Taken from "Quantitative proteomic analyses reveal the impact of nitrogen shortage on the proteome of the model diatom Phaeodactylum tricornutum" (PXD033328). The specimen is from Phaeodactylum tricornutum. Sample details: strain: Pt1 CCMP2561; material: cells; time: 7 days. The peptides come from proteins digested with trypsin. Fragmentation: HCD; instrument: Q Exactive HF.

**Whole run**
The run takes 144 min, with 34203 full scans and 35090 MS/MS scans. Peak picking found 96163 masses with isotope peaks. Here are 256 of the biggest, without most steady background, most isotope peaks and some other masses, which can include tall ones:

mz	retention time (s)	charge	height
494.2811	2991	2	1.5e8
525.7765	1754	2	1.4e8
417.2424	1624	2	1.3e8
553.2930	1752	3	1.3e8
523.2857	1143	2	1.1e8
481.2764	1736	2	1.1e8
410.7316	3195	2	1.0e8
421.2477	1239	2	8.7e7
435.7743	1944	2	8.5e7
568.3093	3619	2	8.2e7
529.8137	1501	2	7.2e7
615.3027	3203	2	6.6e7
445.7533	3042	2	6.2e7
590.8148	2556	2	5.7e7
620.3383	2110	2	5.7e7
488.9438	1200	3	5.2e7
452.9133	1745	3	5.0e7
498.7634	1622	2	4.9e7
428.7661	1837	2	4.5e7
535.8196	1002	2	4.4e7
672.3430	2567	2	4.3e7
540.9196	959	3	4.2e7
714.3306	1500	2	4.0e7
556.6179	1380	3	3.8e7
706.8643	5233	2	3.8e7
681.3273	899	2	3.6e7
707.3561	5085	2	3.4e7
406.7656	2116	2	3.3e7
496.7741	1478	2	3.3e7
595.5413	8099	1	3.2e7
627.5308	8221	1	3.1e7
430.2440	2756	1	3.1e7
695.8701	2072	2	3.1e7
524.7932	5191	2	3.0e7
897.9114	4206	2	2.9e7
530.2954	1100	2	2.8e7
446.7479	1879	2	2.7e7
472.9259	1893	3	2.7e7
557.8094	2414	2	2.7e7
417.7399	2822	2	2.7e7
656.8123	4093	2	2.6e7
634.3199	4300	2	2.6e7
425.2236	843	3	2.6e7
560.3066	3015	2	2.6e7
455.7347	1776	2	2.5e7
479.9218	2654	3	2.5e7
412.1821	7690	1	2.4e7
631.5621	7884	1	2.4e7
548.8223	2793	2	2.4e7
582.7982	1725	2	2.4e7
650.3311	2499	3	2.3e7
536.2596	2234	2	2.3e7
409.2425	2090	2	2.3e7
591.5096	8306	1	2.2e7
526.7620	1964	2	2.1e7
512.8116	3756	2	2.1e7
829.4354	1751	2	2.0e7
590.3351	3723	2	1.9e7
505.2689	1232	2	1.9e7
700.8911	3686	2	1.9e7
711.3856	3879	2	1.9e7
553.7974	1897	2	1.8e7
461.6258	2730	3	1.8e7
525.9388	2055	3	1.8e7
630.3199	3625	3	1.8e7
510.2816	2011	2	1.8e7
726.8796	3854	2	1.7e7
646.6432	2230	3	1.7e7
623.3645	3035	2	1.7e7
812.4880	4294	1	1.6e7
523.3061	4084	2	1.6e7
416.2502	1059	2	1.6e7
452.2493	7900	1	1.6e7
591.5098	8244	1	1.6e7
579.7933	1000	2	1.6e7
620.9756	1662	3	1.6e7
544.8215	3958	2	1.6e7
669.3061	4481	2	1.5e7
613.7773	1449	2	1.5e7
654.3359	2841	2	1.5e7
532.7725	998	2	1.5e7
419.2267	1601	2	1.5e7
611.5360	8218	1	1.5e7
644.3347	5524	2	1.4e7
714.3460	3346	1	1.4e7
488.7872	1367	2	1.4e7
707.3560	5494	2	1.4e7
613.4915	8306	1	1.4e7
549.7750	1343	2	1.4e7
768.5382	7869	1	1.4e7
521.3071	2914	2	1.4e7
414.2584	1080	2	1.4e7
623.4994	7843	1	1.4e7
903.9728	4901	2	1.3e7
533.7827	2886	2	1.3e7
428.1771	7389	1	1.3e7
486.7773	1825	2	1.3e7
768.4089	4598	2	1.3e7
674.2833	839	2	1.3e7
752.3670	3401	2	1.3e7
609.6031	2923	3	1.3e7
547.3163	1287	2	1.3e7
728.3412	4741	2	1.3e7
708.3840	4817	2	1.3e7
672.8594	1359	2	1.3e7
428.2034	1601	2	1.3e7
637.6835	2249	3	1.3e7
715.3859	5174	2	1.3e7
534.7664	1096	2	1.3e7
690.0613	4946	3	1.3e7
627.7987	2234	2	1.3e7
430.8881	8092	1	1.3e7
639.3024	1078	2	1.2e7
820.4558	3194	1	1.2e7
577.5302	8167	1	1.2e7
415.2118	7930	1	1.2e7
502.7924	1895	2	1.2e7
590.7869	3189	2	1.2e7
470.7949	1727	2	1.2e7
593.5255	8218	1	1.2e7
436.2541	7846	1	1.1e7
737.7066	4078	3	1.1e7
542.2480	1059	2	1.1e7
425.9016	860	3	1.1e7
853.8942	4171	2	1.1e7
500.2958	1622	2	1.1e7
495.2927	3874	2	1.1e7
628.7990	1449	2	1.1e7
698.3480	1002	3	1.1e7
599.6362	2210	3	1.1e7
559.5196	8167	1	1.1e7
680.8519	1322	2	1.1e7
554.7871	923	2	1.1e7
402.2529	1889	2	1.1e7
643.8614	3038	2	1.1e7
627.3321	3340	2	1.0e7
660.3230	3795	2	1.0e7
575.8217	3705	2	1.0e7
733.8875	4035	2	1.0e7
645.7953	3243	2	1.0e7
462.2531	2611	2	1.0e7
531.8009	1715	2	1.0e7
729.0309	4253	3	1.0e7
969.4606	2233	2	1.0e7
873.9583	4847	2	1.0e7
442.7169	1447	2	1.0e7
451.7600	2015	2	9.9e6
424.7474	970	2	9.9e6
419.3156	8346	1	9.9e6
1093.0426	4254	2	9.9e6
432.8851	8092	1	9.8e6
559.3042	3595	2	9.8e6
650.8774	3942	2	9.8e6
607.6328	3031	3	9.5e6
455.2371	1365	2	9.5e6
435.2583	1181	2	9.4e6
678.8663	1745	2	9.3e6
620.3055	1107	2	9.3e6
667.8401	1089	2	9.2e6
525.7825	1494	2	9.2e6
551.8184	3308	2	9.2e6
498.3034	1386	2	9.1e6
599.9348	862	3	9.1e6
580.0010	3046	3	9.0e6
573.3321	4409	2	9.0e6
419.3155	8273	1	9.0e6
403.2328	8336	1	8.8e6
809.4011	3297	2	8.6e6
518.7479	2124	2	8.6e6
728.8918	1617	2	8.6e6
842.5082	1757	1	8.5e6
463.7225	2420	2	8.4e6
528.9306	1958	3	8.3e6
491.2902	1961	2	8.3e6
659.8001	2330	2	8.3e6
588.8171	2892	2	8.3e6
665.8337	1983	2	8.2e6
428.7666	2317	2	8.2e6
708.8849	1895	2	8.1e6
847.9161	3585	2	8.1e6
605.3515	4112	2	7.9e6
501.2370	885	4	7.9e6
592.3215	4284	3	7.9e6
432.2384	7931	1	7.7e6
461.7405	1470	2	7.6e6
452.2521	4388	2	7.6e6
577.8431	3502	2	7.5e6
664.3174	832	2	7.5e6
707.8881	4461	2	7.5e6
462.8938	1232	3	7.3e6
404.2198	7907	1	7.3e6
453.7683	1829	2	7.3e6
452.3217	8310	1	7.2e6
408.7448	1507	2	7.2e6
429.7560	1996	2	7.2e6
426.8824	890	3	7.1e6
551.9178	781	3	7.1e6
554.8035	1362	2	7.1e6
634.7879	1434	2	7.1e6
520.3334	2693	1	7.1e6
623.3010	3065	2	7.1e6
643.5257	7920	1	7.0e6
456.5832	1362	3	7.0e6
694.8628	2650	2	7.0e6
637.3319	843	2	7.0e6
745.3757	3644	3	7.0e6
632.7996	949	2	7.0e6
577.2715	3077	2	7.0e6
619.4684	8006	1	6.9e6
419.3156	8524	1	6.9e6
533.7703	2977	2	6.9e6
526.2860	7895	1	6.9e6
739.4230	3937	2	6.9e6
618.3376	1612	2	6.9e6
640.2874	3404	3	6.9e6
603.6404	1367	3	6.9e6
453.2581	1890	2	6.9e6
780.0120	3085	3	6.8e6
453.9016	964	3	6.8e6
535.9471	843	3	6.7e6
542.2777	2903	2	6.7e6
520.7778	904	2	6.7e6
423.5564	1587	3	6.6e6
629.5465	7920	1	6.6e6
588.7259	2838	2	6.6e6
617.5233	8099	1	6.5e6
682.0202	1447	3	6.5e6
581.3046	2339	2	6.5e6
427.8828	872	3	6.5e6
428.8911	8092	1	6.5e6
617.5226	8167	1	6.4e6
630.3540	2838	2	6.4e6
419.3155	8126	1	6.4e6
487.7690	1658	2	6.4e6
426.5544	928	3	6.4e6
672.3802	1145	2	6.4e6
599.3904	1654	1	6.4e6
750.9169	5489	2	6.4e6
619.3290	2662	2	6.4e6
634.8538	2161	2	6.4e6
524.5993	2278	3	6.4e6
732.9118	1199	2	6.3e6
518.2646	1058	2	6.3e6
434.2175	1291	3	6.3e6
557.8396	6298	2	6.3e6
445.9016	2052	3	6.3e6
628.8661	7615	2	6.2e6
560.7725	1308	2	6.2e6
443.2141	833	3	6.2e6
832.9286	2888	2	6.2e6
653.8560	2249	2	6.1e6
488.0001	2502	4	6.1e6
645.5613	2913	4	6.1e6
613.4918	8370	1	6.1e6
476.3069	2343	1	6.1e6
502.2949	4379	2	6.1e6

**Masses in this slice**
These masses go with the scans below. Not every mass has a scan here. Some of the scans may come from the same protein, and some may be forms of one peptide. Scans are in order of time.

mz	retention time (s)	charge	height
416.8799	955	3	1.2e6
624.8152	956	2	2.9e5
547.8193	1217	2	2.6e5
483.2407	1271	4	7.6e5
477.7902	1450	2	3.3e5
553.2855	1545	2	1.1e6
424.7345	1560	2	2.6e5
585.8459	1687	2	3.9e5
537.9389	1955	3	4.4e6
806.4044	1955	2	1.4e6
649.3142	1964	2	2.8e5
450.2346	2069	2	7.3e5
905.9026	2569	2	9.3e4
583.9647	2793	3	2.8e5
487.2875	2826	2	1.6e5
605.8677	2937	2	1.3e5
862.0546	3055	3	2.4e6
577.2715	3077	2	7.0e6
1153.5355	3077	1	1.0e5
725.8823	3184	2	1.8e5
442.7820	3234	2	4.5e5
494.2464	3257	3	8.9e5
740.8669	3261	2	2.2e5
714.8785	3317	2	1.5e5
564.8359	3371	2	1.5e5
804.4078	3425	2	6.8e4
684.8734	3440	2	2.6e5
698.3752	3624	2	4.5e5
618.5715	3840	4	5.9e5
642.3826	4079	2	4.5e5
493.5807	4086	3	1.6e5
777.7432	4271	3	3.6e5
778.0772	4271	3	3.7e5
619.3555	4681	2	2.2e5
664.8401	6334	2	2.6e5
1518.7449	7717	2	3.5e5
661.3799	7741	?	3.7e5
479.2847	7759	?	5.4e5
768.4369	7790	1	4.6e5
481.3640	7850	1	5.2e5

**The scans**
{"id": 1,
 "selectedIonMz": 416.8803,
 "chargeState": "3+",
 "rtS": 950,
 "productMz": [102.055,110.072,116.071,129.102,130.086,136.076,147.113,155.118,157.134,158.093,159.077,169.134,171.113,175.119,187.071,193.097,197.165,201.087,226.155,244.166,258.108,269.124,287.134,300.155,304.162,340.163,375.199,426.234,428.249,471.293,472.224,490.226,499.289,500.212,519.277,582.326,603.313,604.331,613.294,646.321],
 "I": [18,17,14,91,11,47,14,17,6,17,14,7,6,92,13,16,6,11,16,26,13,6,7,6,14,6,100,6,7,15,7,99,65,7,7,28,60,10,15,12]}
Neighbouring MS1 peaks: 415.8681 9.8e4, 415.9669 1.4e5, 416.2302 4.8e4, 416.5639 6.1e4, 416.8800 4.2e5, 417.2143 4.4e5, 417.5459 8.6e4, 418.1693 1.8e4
Assigned peaks:
175.119,y(1) +R
304.162,y(2) +E
375.199,y(3) +A
490.226,y(4) +D
603.313,y(5) +I
428.249,b(4)
499.289,b(5) +A
646.321,b(6) +M(+15.99)
158.093,y(1)-NH3
287.134,y(2)-NH3
582.326,b(6)-CH4SO
471.293,a(5)
159.077,internal GE-CO
171.113,internal LG
187.071,internal GE
201.087,internal EA
258.108,internal GEA
300.155,internal LGE
102.055,E immonium
Sequence: KLGEAM(+15.99)IDAER, probability 0.99
From: Uncharacterized protein (PTTT1_LOCUS230, A0A8J9RYJ4)

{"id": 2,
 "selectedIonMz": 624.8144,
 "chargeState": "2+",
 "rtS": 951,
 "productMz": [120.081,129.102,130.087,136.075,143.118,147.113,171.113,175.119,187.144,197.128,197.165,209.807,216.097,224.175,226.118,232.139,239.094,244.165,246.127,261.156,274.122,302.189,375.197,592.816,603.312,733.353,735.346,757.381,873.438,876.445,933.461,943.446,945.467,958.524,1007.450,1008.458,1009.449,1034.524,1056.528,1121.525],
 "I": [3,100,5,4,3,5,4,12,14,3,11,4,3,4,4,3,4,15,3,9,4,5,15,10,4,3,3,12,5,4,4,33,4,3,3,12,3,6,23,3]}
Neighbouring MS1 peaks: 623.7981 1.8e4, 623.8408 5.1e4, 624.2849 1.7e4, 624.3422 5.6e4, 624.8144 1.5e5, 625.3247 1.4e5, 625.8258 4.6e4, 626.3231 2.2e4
The same neutral mass as scan 1, at another charge and at about the same time. Recurring here: that scan's y(1), y(3) and y(5).
Assigned peaks:
175.119,y(1) +R
375.197,y(3) +AE
603.312,y(5) +ID
1007.450,y(9)
945.467,b(9)
757.381,y(7)-CH4SO
943.446,y(9)-CH4SO
1056.528,y(10)-CH4SO
224.175,b(2)-H2O
592.816,parent-CH4SO++
Sequence: KLGEAM(+15.99)IDAER, probability 0.90
From: Uncharacterized protein (PTTT1_LOCUS230, A0A8J9RYJ4)

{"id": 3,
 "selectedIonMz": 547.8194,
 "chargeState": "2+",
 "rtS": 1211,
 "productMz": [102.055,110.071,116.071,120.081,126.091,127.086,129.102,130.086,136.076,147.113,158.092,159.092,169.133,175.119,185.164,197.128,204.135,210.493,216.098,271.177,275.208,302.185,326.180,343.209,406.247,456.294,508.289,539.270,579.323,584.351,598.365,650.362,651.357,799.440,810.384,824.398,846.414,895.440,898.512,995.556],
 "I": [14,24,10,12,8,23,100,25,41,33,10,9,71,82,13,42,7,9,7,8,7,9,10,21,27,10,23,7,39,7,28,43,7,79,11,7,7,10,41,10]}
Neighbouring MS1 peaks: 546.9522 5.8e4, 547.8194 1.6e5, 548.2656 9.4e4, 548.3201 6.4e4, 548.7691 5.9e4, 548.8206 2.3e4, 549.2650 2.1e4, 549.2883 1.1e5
Assigned peaks:
175.119,y(1) +R
343.209,y(3) +PA
456.294,y(4) +L
584.351,y(5) +Q
799.440,y(7) +SQ
898.512,y(8) +V
995.556,y(9) +P
197.128,b(2) +VP
158.092,y(1)-NH3
326.180,y(3)-NH3
169.133,a(2)
216.098,internal SQ
Sequence: VPVSQQLPAR, probability 0.99
From: Vps72/YL1 C-terminal domain-containing protein (PTTT1_LOCUS28952, A0A8J9TPM4)

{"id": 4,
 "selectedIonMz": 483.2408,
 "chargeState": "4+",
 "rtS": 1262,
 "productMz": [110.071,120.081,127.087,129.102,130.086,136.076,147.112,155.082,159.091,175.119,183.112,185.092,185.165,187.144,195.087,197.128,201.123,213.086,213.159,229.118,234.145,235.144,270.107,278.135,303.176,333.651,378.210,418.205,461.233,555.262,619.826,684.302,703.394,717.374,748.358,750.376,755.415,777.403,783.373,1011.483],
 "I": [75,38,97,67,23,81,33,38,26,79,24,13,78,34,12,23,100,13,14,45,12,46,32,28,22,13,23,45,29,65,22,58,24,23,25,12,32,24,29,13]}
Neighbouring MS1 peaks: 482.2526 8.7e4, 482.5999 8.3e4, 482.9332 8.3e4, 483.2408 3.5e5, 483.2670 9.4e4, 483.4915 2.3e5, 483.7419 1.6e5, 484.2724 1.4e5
Assigned peaks:
175.119,y(1) +R
418.205,y(3) +NE
555.262,y(4) +H
278.135,y(4)++
684.302,y(5) +E
783.373,y(6) +V
1011.483,y(8) +DI
619.826,y(10)++ +KV
155.082,b(2) +GP
270.107,b(3) +D
333.651,y(5)-H2O++
748.358,b(14)-NH3++
127.087,a(2)
185.092,internal PD-CO
185.165,internal IV-CO
195.087,internal GH
201.123,internal DL-CO
213.086,internal PD
213.159,internal IV
229.118,internal DL
110.071,H immonium
Sequence: GPDLDGHKVDIVEHNER, probability 0.99
From: Uncharacterized protein (PTTT1_LOCUS230, A0A8J9RYJ4)

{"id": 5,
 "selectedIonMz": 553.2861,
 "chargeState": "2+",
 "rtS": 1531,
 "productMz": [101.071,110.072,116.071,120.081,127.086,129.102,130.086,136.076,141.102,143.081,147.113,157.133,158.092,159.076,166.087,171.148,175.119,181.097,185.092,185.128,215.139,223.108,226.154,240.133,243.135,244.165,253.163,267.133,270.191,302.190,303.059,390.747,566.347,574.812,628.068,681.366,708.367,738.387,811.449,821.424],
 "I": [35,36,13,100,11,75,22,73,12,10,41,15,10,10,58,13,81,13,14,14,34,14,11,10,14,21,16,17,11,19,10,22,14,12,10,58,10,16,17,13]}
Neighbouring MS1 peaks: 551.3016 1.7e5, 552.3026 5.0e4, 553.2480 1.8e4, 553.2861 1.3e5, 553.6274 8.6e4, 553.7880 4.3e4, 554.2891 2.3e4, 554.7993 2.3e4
Assigned peaks:
166.087,y(1) +F
267.133,y(2) +T
270.191,b(2) +LR
681.366,b(6)
738.387,b(7) +G
253.163,b(2)-NH3
821.424,b(8)-H2O
101.071,Q immonium
120.081,F immonium
Sequence: LRQPADGTTF, probability 0.99
From: UBC core domain-containing protein (PHATRDRAFT_20308, B7FZ68)

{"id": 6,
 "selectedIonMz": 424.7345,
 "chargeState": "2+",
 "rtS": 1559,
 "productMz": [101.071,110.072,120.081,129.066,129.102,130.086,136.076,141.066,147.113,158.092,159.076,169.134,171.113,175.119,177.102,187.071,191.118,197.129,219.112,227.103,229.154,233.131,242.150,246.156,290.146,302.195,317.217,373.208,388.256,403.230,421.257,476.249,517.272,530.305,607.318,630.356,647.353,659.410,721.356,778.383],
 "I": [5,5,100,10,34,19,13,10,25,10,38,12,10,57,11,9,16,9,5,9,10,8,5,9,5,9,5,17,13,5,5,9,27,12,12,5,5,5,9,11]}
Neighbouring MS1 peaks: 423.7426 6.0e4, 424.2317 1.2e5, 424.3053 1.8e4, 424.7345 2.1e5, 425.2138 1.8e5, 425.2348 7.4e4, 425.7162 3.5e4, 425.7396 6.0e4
Assigned peaks:
175.119,y(1) +R
246.156,y(2) +A
517.272,y(5) +AAE
630.356,y(6) +L
219.112,b(2) +AF
403.230,b(4) +LA
158.092,y(1)-NH3
191.118,a(2)
120.081,F immonium
Sequence: AFLAAEAR, probability 0.80; or none of these, probability 0.20
From: Vps72/YL1 C-terminal domain-containing protein (PTTT1_LOCUS28952, A0A8J9TPM4), if the peptide is right

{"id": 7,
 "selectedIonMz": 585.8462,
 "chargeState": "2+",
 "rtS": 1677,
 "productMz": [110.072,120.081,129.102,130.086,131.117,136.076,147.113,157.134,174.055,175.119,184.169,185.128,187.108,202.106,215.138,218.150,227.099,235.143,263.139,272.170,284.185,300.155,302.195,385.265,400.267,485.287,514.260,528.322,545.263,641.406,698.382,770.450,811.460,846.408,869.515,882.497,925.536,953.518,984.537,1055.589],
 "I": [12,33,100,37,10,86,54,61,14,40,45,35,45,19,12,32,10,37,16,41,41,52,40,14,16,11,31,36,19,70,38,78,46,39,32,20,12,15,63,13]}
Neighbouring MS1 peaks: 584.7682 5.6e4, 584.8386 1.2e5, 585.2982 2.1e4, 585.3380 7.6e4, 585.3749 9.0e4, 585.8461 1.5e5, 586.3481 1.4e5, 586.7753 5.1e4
Assigned peaks:
147.113,y(1) +K
218.150,y(2) +A
514.260,b(4)
698.382,b(6) +AL
811.460,b(7) +L
882.497,b(8) +A
129.102,y(1)-H2O
130.086,y(1)-NH3
Sequence: IRDEALLAAAK, probability 0.99
From: Clp R domain-containing protein (PHATR_25856, B5Y5I5)

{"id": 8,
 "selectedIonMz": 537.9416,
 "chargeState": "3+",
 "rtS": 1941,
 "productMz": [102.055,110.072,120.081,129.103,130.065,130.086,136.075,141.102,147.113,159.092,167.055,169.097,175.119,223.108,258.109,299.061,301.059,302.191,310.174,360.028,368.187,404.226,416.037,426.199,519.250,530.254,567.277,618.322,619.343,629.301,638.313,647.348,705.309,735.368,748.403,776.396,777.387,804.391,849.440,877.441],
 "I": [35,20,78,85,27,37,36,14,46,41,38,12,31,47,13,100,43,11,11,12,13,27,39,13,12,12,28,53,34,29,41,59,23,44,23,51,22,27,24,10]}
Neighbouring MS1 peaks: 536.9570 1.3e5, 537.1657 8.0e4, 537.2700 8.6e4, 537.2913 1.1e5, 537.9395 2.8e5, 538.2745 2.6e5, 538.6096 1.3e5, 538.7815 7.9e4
Assigned peaks:
147.113,y(1) +K
310.174,y(2) +Y
567.277,y(5) +GEA
638.313,y(6) +A
735.368,y(7) +P
368.187,y(7)++
647.348,b(5)
776.396,b(6) +E
877.441,b(7) +T
129.103,y(1)-H2O
130.086,y(1)-NH3
748.403,a(6)
849.440,a(7)
258.109,internal AGE
426.199,internal PAGEA
102.055,E immonium
120.081,F immonium
136.075,Y immonium
Sequence: RLFTEETPAGEAYK, probability 0.90
From: ferredoxin--NADP(+) reductase (PHATRDRAFT_23717, B7GCT8)

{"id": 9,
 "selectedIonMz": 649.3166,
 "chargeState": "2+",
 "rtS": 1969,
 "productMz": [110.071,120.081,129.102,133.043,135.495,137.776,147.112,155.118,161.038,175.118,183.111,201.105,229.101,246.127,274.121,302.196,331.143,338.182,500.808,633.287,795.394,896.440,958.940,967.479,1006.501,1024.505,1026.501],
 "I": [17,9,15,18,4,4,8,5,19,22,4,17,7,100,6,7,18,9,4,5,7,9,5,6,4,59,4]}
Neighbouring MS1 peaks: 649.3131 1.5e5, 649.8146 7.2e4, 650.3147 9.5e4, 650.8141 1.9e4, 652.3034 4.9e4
Assigned peaks:
175.118,y(1) +R
338.182,y(2) +Y
795.394,y(6)
896.440,y(7) +T
967.479,y(8) +A
1024.505,y(9) +G
274.121,b(2) +C(+57.02)I
331.143,b(3) +G
1006.501,y(9)-H2O
133.043,a(1)
246.127,a(2)
Sequence: C(+57.02)IGATTINEYR, probability 0.99
From: Clp R domain-containing protein (PHATR_25856, B5Y5I5)

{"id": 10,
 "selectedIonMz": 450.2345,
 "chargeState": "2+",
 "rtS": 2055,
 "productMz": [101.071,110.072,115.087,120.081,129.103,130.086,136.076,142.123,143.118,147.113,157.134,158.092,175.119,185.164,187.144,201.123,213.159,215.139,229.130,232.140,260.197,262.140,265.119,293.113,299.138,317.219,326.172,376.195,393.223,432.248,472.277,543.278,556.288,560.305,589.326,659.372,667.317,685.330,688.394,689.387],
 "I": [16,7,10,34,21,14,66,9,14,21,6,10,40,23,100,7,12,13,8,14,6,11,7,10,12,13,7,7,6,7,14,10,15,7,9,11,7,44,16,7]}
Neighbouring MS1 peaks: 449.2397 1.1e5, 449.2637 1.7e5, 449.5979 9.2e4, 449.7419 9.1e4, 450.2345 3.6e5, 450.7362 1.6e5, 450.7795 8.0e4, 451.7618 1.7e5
Assigned peaks:
175.119,y(1) +R
393.223,y(3) +FA
556.288,y(4) +Y
685.330,y(5) +E
215.139,b(2) +TI
158.092,y(1)-NH3
229.130,y(2)-NH3
376.195,y(3)-NH3
667.317,y(5)-H2O
326.172,b(3)-H2O
187.144,a(2)
265.119,internal EY-CO
293.113,internal EY
120.081,F immonium
136.076,Y immonium
Sequence: TIEYFAR, probability 0.98
From: UDP-glucuronate decarboxylase (PHATRDRAFT_41531, B7GEG7)

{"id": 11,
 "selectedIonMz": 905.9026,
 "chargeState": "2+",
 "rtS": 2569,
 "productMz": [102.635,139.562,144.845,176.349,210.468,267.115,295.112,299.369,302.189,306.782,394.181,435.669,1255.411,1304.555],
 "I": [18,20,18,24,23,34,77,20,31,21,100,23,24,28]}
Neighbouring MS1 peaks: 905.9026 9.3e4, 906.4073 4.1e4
Assigned peaks:
1304.555,y(12)
295.112,b(2) +M(+15.99)F
394.181,b(3) +V
267.115,a(2)
Sequence: M(+15.99)FVISSGQC(+57.02)YSDSVSK, probability 0.60; or none of these, probability 0.40
From: Cyclic nucleotide-binding domain-containing protein (PTTT1_LOCUS14058, A0A8J9X352), if the peptide is right

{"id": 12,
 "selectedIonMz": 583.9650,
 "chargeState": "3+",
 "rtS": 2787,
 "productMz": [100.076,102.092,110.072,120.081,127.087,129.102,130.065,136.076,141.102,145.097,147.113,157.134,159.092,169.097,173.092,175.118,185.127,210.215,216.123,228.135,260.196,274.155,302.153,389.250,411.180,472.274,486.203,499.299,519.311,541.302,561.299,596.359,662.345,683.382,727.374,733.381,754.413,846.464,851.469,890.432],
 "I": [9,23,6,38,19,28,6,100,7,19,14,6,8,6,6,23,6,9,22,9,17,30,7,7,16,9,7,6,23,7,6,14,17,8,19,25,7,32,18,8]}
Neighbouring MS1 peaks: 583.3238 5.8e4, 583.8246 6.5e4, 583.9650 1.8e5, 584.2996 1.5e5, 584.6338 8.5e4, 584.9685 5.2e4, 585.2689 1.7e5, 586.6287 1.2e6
Assigned peaks:
175.118,y(1) +R
499.299,y(4) +PNI
596.359,y(5) +P
683.382,y(6) +S
754.413,y(7) +A
851.469,y(8) +P
411.180,b(3) +IHC(+57.02)
486.203,internal C(+57.02)PDI
110.072,H immonium
136.076,Y immonium
Sequence: IHC(+57.02)PDIYPASPPNIR, probability 0.99
From: UBC core domain-containing protein (PHATRDRAFT_20308, B7FZ68)

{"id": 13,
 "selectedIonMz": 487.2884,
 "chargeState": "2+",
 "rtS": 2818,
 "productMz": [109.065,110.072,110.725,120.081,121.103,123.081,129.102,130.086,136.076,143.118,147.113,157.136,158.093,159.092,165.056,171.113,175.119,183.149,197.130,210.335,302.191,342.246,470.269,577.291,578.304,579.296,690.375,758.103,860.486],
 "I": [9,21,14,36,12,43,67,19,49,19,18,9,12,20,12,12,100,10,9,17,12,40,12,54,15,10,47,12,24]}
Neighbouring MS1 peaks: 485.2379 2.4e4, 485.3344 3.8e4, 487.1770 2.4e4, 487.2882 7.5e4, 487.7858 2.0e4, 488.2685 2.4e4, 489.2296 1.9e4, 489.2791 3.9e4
Assigned peaks:
175.119,y(1) +R
577.291,y(5)
690.375,y(6) +L
860.486,y(8) +GI
171.113,b(2) +IG
158.093,y(1)-NH3
143.118,a(2)
Sequence: IGILTVSDR, probability 0.99
From: molybdopterin molybdotransferase (PTTT1_LOCUS6639, A0A8J9S361)

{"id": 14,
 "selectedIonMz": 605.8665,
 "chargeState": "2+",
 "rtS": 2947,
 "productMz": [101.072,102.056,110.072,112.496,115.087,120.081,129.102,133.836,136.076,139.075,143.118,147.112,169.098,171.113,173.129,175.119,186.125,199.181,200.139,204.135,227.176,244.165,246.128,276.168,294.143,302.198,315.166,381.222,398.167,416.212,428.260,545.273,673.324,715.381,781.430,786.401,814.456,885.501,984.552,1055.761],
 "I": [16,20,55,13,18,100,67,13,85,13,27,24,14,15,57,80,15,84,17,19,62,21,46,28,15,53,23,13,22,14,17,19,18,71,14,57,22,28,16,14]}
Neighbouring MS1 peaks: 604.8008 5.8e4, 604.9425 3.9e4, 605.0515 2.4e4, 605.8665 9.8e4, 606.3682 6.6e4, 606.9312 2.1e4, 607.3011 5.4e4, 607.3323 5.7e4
Assigned peaks:
175.119,y(1) +R
715.381,y(7)
814.456,y(8) +V
885.501,y(9) +A
984.552,y(10) +V
227.176,b(2) +LI
199.181,a(2)
101.072,Q immonium
Sequence: LIVAVGGNALQR, probability 0.90
From: Carbamate kinase (PHATRDRAFT_24238, B7GEM7)

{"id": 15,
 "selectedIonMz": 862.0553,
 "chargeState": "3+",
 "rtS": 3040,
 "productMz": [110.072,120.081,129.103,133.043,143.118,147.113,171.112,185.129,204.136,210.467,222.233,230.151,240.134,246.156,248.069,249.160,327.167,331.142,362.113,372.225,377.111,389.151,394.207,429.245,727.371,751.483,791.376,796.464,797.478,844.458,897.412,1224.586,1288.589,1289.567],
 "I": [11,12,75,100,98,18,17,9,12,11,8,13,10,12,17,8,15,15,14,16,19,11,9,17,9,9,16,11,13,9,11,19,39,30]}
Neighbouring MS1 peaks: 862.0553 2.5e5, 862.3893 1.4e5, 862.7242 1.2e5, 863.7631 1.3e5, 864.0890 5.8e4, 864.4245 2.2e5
Assigned peaks:
147.113,y(1) +K
204.136,y(2) +G
372.225,y(4) +PA
429.245,y(5) +G
791.376,y(8) +NM(+15.99)T
1288.589,y(13)
171.112,b(2) +GI
331.142,b(3) +C(+57.02)
897.412,b(16)++
129.103,y(1)-H2O
727.371,y(8)-CH4SO
1224.586,y(13)-CH4SO
143.118,a(2)
327.167,internal TGPA
362.113,internal C(+57.02)SN
377.111,internal C(+57.02)DT
389.151,internal LC(+57.02)D
120.081,F immonium
133.043,C(cam) immonium
Sequence: GIC(+57.02)SNFLC(+57.02)DTKPGDEVNM(+15.99)TGPAGK, probability 0.90
From: ferredoxin--NADP(+) reductase (PHATRDRAFT_23717, B7GCT8)

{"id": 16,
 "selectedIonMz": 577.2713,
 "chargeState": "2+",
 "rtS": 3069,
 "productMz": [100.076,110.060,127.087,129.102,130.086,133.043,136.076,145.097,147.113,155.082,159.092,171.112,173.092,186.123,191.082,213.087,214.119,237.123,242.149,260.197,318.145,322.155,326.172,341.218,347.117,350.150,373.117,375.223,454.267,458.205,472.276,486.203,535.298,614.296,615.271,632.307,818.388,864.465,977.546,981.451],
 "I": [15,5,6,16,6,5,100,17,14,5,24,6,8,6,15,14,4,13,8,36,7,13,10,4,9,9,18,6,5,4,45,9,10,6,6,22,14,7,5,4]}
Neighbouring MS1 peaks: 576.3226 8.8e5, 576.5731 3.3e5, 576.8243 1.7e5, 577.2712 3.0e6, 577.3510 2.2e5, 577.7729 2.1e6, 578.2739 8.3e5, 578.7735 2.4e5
Assigned peaks:
147.113,y(1) +K
260.197,y(2) +L
375.223,y(3) +D
472.276,y(4) +P
632.307,y(5) +C(+57.02)
818.388,y(6) +W
981.451,y(7) +Y
173.092,b(2) +AT
129.102,y(1)-H2O
130.086,y(1)-NH3
454.267,y(4)-H2O
614.296,y(5)-H2O
155.082,b(2)-H2O
318.145,b(3)-H2O
145.097,a(2)
213.087,internal PD
322.155,internal YW-CO
326.172,internal PDL
347.117,internal WC(+57.02)
350.150,internal YW
373.117,internal C(+57.02)PD
486.203,internal C(+57.02)PDL
133.043,C(cam) immonium
136.076,Y immonium
159.092,W immonium
Sequence: ATYWC(+57.02)PDLK, probability 0.99
From: ferredoxin--NADP(+) reductase (PHATRDRAFT_23717, B7GCT8)
Likely co-fragmented peptide: LQVVAVEPTESAVLSGGKPGPHK [z=4] - b(2) 242.149, b(3) 341.218, y(5) 535.298, y(9) 864.465, y(10) 977.546

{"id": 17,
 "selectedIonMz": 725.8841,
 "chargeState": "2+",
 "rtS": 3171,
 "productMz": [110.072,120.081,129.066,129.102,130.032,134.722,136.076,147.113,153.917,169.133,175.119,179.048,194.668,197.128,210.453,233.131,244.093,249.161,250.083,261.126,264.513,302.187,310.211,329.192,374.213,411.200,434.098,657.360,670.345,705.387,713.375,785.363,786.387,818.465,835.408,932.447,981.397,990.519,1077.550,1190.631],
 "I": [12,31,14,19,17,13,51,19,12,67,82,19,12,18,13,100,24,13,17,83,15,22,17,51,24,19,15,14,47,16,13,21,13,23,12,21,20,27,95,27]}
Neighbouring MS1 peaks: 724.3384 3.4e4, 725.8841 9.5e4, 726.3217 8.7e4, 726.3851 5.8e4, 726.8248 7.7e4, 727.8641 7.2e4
Assigned peaks:
175.119,y(1) +R
705.387,y(7)
818.465,y(8) +I
990.519,y(10) +GD
1077.550,y(11) +S
1190.631,y(12) +I
261.126,b(2) +M(+15.99)L
374.213,b(3) +I
197.128,b(2)-CH4SO
310.211,b(3)-CH4SO
233.131,a(2)
Sequence: M(+15.99)LISGDISSGSIVR, probability 0.90
From: Clp R domain-containing protein (PHATRDRAFT_51134, B7G704)

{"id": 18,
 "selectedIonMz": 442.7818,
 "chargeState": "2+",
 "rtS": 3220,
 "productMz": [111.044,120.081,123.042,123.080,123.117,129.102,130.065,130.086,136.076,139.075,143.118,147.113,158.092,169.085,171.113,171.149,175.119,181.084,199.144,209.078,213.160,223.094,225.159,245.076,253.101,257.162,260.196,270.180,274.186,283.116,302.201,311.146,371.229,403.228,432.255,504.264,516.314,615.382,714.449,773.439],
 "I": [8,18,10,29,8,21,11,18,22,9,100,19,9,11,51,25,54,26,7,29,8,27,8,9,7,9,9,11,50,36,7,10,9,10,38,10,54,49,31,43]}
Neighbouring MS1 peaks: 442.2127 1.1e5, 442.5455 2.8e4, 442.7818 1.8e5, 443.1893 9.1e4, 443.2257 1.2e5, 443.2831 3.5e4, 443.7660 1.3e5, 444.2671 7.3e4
Assigned peaks:
175.119,y(1) +R
274.186,y(2) +V
403.228,y(3) +E
516.314,y(4) +L
615.382,y(5) +V
714.449,y(6) +V
171.113,b(2) +GI
270.180,b(3) +V
158.092,y(1)-NH3
257.162,y(2)-NH3
143.118,a(2)
171.149,internal VV-CO
199.144,internal VV
213.160,internal IV
Sequence: GIVVLEVR, probability 0.99
From: Clp R domain-containing protein (PHATR_25856, B5Y5I5)

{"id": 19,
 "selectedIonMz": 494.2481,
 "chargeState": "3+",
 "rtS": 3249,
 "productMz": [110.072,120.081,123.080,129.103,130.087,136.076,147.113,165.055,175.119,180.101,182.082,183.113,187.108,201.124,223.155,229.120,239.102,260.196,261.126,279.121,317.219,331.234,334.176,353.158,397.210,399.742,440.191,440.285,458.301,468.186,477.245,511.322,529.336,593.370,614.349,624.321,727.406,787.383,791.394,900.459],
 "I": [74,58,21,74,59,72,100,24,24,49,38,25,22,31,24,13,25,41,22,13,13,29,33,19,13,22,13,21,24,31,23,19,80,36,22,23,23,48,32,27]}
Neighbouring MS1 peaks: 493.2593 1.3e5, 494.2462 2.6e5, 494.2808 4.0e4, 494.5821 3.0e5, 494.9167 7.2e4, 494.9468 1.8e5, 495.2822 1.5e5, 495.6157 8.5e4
Assigned peaks:
147.113,y(1) +K
260.196,y(2) +L
317.219,y(3) +G
477.245,y(4) +C(+57.02)
624.321,y(5) +F
787.383,y(6) +Y
900.459,y(7) +I
229.120,b(2) +LD
129.103,y(1)-H2O
130.087,y(1)-NH3
201.124,a(2)
353.158,internal SGAH
110.072,H immonium
120.081,F immonium
136.076,Y immonium
Sequence: LDSGAHIYFC(+57.02)GLK, probability 0.99
From: ferredoxin--NADP(+) reductase (PHATRDRAFT_23717, B7GCT8)

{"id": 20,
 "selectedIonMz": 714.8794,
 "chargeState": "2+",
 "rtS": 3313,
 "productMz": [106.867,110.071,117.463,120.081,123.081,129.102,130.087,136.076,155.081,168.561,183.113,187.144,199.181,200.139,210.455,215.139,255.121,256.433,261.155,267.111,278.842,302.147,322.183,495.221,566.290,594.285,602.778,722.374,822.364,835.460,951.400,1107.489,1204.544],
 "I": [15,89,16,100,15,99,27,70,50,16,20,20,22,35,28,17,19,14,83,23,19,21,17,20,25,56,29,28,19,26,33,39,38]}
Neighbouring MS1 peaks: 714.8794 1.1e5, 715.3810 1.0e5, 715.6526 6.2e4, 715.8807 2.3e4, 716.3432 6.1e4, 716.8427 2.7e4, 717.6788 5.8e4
Assigned peaks:
261.155,y(2) +NK
722.374,y(6)
835.460,y(7) +I
495.221,b(4)
594.285,b(5) +V
129.102,y(1)-H2O
130.087,y(1)-NH3
566.290,a(5)
110.071,H immonium
120.081,F immonium
Sequence: IDEHVIFNSLNK, probability 0.90
From: Clp R domain-containing protein (PHATR_25856, B5Y5I5)

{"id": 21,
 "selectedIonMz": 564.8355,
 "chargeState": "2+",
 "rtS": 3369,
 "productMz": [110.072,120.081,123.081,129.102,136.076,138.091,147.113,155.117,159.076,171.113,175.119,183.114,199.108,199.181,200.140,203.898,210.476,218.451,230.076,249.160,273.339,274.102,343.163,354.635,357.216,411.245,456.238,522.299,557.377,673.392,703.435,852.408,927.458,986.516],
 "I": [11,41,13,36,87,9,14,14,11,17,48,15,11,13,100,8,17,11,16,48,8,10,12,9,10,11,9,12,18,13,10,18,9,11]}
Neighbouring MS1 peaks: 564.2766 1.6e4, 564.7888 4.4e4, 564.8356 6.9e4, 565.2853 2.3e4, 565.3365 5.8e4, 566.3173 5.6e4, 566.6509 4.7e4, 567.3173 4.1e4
Assigned peaks: -
Sequence: no reliable match

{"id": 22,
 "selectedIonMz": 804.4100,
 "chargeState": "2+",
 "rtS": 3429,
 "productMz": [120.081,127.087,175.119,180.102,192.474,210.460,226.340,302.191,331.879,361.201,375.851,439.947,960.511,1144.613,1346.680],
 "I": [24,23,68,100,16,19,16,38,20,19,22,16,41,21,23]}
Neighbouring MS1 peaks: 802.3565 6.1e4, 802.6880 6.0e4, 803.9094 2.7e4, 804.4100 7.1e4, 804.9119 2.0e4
Assigned peaks:
175.119,y(1) +R
960.511,y(9)
1144.613,y(11) +AL
1346.680,y(13) +DS
Sequence: IM(+15.99)DSALVTAAQLSDR at M+1, probability 0.85; or none of these, probability 0.15
From: Clp R domain-containing protein (PHATRDRAFT_51134, B7G704)

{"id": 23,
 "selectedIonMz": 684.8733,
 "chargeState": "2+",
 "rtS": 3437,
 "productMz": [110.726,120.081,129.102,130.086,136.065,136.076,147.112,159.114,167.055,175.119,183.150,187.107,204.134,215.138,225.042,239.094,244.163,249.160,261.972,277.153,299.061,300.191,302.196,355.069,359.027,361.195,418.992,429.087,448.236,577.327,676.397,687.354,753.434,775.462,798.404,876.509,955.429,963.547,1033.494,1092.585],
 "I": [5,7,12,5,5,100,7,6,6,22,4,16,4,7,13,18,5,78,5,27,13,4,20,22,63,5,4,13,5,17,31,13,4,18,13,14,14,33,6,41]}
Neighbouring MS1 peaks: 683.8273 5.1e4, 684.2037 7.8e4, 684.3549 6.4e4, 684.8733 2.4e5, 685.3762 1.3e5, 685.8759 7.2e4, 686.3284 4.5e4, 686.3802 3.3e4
Assigned peaks:
175.119,y(1) +R
577.327,y(5)
676.397,y(6) +V
775.462,y(7) +V
876.509,y(8) +T
963.547,y(9) +S
1092.585,y(10) +E
277.153,b(2) +YL
249.160,a(2)
215.138,internal TL
300.191,internal TVV
136.076,Y immonium
Sequence: YLESTVVTTLSR, probability 0.99
From: Clp R domain-containing protein (PHATRDRAFT_51134, B7G704)

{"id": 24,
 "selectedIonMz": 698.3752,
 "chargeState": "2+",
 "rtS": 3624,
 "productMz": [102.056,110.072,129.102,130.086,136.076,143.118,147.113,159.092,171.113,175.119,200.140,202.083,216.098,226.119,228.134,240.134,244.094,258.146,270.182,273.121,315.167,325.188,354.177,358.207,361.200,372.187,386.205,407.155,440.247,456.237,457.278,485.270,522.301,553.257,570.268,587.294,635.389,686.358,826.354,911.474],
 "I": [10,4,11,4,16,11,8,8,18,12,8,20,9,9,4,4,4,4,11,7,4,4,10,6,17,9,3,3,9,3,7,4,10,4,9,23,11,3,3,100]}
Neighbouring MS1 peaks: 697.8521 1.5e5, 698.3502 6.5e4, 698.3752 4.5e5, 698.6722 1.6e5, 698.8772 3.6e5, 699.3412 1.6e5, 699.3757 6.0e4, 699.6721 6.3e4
Assigned peaks:
175.119,y(1) +R
361.200,y(2) +W
587.294,y(4) +PE
686.358,y(5) +V
911.474,y(7) +PQ
456.237,y(7)++
171.113,b(2) +VA
258.146,b(3) +S
372.187,b(4) +N
485.270,b(5) +I
570.268,y(4)-NH3
240.134,b(3)-H2O
354.177,b(4)-H2O
143.118,a(2)
457.278,a(5)
200.140,internal NI-CO
202.083,internal SN
226.119,internal PQ
228.134,internal NI
273.121,internal ASN
315.167,internal SNI
325.188,internal NIP
386.205,internal ASNI
102.056,E immonium
159.092,W immonium
Sequence: VASNIPQVPEWR, probability 0.99
From: Uncharacterized protein (PHATRDRAFT_50156, B7GD51)

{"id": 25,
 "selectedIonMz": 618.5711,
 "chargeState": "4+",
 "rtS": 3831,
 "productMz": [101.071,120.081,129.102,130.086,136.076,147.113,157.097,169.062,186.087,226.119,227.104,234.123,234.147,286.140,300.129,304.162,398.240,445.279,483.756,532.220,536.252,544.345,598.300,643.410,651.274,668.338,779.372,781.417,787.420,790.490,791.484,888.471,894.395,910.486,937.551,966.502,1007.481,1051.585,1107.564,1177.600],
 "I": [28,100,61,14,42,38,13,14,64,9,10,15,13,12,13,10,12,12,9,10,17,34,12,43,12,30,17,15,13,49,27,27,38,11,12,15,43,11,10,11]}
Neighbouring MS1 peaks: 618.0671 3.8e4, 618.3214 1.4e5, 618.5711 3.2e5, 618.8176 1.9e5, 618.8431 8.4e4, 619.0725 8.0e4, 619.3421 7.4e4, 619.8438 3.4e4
Assigned peaks:
147.113,y(1) +K
234.147,y(2) +S
536.252,y(5) +AC(+57.02)A
651.274,y(6) +D
779.372,y(7) +K
894.395,y(8) +D
1007.481,y(9) +I
1177.600,y(11) +AV
910.486,b(17)++
129.102,y(1)-H2O
130.086,y(1)-NH3
286.140,internal GVE
398.240,internal LQGV
668.338,internal PSRPET
101.071,Q immonium
Sequence: VPSRPETLQGVEAVIDKDAC(+57.02)ASK at M+1, probability 0.90
From: Carbamate kinase (PHATRDRAFT_24238, B7GEM7)

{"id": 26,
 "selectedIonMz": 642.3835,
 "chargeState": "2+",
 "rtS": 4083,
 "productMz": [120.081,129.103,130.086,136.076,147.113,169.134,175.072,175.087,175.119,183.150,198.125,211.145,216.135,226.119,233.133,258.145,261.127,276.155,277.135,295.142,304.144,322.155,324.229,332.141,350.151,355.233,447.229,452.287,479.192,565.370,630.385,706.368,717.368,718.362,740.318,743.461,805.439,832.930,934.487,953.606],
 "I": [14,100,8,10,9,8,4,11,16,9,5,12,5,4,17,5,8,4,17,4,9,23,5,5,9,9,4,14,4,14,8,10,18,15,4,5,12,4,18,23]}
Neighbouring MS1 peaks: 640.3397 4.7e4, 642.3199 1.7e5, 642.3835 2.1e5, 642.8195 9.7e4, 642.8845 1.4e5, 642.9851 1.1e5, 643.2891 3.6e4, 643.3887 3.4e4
Assigned peaks:
147.113,y(1) +K
276.155,y(2) +E
630.385,y(5) +QLL
743.461,y(6) +I
953.606,y(8) +PL
129.103,y(1)-H2O
130.086,y(1)-NH3
258.145,y(2)-H2O
175.072,a(2)
Sequence: DSKPLIQLLEK, probability 0.90
From: DJ-1/PfpI domain-containing protein (PHATRDRAFT_32791, B7FSM8)

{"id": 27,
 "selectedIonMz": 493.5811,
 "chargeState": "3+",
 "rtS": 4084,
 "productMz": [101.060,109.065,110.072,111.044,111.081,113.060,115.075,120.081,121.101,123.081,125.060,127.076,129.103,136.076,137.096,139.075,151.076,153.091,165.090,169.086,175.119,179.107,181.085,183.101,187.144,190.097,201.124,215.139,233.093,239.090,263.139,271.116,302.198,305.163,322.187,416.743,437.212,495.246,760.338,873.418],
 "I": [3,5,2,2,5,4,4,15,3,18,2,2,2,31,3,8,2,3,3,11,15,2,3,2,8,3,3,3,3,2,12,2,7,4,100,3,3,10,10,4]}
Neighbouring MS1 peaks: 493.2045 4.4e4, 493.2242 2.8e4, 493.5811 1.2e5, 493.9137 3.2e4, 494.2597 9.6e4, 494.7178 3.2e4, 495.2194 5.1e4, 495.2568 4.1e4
Assigned peaks:
175.119,y(1) +R
322.187,y(2) +F
437.212,y(3) +D
760.338,y(6) +GEH
873.418,y(7) +I
305.163,y(2)-NH3
187.144,internal LT-CO
215.139,internal LT
110.072,H immonium
120.081,F immonium
136.076,Y immonium
Sequence: YDLTIIGEHDFR, probability 0.90
From: Prephenate dehydratase domain-containing protein (PTTT1_LOCUS40506, A0A8J9SFD8)

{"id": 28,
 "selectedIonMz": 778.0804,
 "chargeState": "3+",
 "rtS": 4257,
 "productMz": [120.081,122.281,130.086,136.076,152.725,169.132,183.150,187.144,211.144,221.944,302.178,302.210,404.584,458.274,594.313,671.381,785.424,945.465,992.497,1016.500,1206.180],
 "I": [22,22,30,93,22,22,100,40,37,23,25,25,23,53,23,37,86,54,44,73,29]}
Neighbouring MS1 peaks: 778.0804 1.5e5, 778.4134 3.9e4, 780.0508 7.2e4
Assigned peaks:
458.274,y(4)
671.381,y(7) +GGV
785.424,y(9) +GG
945.465,y(10) +C(+57.02)
1016.500,y(11) +A
594.313,b(5)
992.497,b(9)
187.144,a(2)
183.150,internal LP-CO
211.144,internal LP
Sequence: TLLEHSPDVLPIAC(+57.02)GGGGVPVSR at M+1, probability 0.90
From: Carbamate kinase (PHATRDRAFT_24238, B7GEM7)

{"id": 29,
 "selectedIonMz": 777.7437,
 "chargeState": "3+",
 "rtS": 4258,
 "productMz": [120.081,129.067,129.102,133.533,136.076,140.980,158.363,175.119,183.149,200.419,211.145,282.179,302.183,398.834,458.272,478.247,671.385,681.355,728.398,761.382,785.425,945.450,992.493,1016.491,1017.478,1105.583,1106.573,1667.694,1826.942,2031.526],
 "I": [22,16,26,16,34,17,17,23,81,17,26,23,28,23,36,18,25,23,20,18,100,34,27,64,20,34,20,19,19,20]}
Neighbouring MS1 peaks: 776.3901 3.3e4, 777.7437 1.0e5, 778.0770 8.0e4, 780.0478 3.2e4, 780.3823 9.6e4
Assigned peaks:
175.119,y(1) +R
458.272,y(4) +PVS
671.385,y(7) +GGV
728.398,y(8) +G
785.425,y(9) +G
945.450,y(10) +C(+57.02)
1016.491,y(11) +A
681.355,b(6)
992.493,b(9) +PDV
1105.583,b(10) +L
1106.573,y(22)-H2O++
183.149,internal LP-CO
211.145,internal LP
282.179,internal PIA
Sequence: TLLEHSPDVLPIAC(+57.02)GGGGVPVSR, probability 0.90
From: Carbamate kinase (PHATRDRAFT_24238, B7GEM7)

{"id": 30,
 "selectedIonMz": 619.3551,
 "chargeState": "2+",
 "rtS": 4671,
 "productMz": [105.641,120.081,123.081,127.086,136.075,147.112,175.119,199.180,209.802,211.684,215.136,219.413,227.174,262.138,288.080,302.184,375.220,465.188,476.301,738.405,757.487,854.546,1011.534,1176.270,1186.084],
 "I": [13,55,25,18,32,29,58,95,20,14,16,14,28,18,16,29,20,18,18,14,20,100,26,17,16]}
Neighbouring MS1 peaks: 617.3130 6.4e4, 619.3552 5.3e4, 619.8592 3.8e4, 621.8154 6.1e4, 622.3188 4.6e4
Assigned peaks:
147.112,y(1) +K
262.138,y(2) +D
375.220,y(3) +I
738.405,y(6) +YSL
1011.534,y(9) +SSV
227.174,b(2) +IL
199.180,a(2)
136.075,Y immonium
Sequence: ILSSVYSLIDK, probability 0.99
From: Small ribosomal subunit protein bS20c (rps20, A0T0D6)

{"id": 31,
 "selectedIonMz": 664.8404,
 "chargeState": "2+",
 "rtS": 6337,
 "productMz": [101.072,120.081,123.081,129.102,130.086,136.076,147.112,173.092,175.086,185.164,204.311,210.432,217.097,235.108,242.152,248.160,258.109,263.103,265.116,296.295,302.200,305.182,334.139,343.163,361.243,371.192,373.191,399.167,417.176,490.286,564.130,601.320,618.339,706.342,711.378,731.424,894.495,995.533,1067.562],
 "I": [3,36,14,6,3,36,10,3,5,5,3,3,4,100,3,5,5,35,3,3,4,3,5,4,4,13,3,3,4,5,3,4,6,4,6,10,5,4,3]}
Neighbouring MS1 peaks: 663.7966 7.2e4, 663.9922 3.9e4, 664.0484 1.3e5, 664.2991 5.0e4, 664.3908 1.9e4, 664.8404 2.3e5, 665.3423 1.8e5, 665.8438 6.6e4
Assigned peaks:
147.112,y(1) +K
248.160,y(2) +T
361.243,y(3) +L
490.286,y(4) +E
618.339,y(5) +Q
731.424,y(6) +I
894.495,y(7) +Y
995.533,y(8) +T
263.103,b(2) +DF
334.139,b(3) +A
129.102,y(1)-H2O
130.086,y(1)-NH3
601.320,y(5)-NH3
417.176,b(4)-H2O
235.108,a(2)
173.092,internal AT
258.109,internal QE
265.116,internal TY
371.192,internal IQE
101.072,Q immonium
120.081,F immonium
136.076,Y immonium
Sequence: DFATYIQELTK, probability 0.99
From: UDP-glucuronate decarboxylase (PHATRDRAFT_41531, B7GEG7)

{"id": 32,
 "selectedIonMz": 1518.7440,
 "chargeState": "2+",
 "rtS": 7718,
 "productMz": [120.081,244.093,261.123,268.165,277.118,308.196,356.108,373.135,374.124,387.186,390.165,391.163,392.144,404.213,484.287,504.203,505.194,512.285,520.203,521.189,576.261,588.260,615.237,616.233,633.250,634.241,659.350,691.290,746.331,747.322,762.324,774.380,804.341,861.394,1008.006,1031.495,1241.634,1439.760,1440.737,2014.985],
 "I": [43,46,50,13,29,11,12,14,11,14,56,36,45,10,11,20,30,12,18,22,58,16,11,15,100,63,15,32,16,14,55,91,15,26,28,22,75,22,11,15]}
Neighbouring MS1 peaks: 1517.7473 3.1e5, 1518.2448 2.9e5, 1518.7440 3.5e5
Assigned peaks:
691.290,y(5)
762.324,y(6) +A
861.394,y(7) +V
746.331,y(15)++
521.189,b(4)
120.081,F immonium
Sequence: EEFDRVSNRVTLVGGM(+15.99)GAIAGVAIGMY(+79.97)K, probability 0.60; or none of these, probability 0.40
From: Transmembrane protein (PHATRDRAFT_37087, B7G236), if the peptide is right

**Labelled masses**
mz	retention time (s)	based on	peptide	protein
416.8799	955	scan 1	KLGEAM(+15.99)IDAER	Uncharacterized protein (A0A8J9RYJ4)
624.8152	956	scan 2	KLGEAM(+15.99)IDAER	Uncharacterized protein (A0A8J9RYJ4)
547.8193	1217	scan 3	VPVSQQLPAR	Vps72/YL1 C-terminal domain-containing protein (A0A8J9TPM4)
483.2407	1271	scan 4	GPDLDGHKVDIVEHNER	Uncharacterized protein (A0A8J9RYJ4)
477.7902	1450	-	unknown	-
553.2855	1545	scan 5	LRQPADGTTF	UBC core domain-containing protein (B7FZ68)
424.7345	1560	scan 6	AFLAAEAR (uncertain)	Vps72/YL1 C-terminal domain-containing protein (A0A8J9TPM4), if the peptide is right
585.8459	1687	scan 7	IRDEALLAAAK	Clp R domain-containing protein (B5Y5I5)
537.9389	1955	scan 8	RLFTEETPAGEAYK	ferredoxin--NADP(+) reductase (B7GCT8)
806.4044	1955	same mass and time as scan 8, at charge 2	RLFTEETPAGEAYK	ferredoxin--NADP(+) reductase (B7GCT8)
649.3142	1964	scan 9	C(+57.02)IGATTINEYR	Clp R domain-containing protein (B5Y5I5)
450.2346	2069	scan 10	TIEYFAR	UDP-glucuronate decarboxylase (B7GEG7)
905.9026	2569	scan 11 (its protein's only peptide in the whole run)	M(+15.99)FVISSGQC(+57.02)YSDSVSK (uncertain)	Cyclic nucleotide-binding domain-containing protein (A0A8J9X352), if the peptide is right (rests on one peptide)
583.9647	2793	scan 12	IHC(+57.02)PDIYPASPPNIR	UBC core domain-containing protein (B7FZ68)
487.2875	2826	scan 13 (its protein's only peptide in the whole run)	IGILTVSDR	molybdopterin molybdotransferase (A0A8J9S361) (rests on one peptide)
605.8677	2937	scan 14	LIVAVGGNALQR	Carbamate kinase (B7GEM7)
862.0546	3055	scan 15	GIC(+57.02)SNFLC(+57.02)DTKPGDEVNM(+15.99)TGPAGK	ferredoxin--NADP(+) reductase (B7GCT8)
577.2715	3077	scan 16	ATYWC(+57.02)PDLK	ferredoxin--NADP(+) reductase (B7GCT8)
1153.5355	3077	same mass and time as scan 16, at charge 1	ATYWC(+57.02)PDLK	ferredoxin--NADP(+) reductase (B7GCT8)
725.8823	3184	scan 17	M(+15.99)LISGDISSGSIVR	Clp R domain-containing protein (B7G704)
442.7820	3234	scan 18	GIVVLEVR	Clp R domain-containing protein (B5Y5I5)
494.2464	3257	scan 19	LDSGAHIYFC(+57.02)GLK	ferredoxin--NADP(+) reductase (B7GCT8)
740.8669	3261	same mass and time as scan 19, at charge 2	LDSGAHIYFC(+57.02)GLK	ferredoxin--NADP(+) reductase (B7GCT8)
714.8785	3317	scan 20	IDEHVIFNSLNK	Clp R domain-containing protein (B5Y5I5)
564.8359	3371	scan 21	unknown	-
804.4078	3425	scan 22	IM(+15.99)DSALVTAAQLSDR at M+1	Clp R domain-containing protein (B7G704)
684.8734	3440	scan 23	YLESTVVTTLSR	Clp R domain-containing protein (B7G704)
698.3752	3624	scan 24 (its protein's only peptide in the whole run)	VASNIPQVPEWR	Uncharacterized protein (B7GD51) (rests on one peptide)
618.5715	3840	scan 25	VPSRPETLQGVEAVIDKDAC(+57.02)ASK at M+1	Carbamate kinase (B7GEM7)
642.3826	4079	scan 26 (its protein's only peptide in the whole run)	DSKPLIQLLEK	DJ-1/PfpI domain-containing protein (B7FSM8) (rests on one peptide)
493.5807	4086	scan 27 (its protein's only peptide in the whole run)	YDLTIIGEHDFR	Prephenate dehydratase domain-containing protein (A0A8J9SFD8) (rests on one peptide)
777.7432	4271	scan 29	TLLEHSPDVLPIAC(+57.02)GGGGVPVSR	Carbamate kinase (B7GEM7)
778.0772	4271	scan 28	TLLEHSPDVLPIAC(+57.02)GGGGVPVSR at M+1	Carbamate kinase (B7GEM7)
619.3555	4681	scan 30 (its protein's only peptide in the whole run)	ILSSVYSLIDK	rps20 (rests on one peptide)
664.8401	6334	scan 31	DFATYIQELTK	UDP-glucuronate decarboxylase (B7GEG7)
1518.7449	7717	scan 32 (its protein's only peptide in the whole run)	EEFDRVSNRVTLVGGM(+15.99)GAIAGVAIGMY(+79.97)K (uncertain)	Transmembrane protein (B7G236), if the peptide is right (rests on one peptide)
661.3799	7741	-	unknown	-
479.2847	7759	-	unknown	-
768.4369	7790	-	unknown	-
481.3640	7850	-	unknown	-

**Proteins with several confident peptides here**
- Scans 1, 2 and 4: 2 peptides of Uncharacterized protein (PTTT1_LOCUS230, A0A8J9RYJ4). These scans cover residues 26-36 and 52-68 of its 87 residues.
- Scans 5 and 12: 2 peptides of UBC core domain-containing protein (PHATRDRAFT_20308, B7FZ68). These scans cover residues 72-86 and 139-148 of its 148 residues.
- Scans 7, 9, 18 and 20: 4 peptides of Clp R domain-containing protein (PHATR_25856, B5Y5I5). These scans cover residues 407-417, 462-472, 873-884 and 889-896 of its 997 residues.
- Scans 8, 15, 16 and 19: 4 peptides of ferredoxin--NADP(+) reductase (PHATRDRAFT_23717, B7GCT8). These scans cover residues 139-147, 155-178, 209-222 and 289-301 of its 340 residues.
- Scans 10 and 31: 2 peptides of UDP-glucuronate decarboxylase (PHATRDRAFT_41531, B7GEG7). These scans cover residues 434-444 and 488-494 of its 514 residues.
- Scans 14, 25, 28 and 29: 3 peptides of Carbamate kinase (PHATRDRAFT_24238, B7GEM7). These scans cover residues 6-17 and 165-210 of its 336 residues.
- Scans 17, 22 and 23: 3 peptides of Clp R domain-containing protein (PHATRDRAFT_51134, B7G704). These scans cover residues 367-381 and 831-856 of its 887 residues.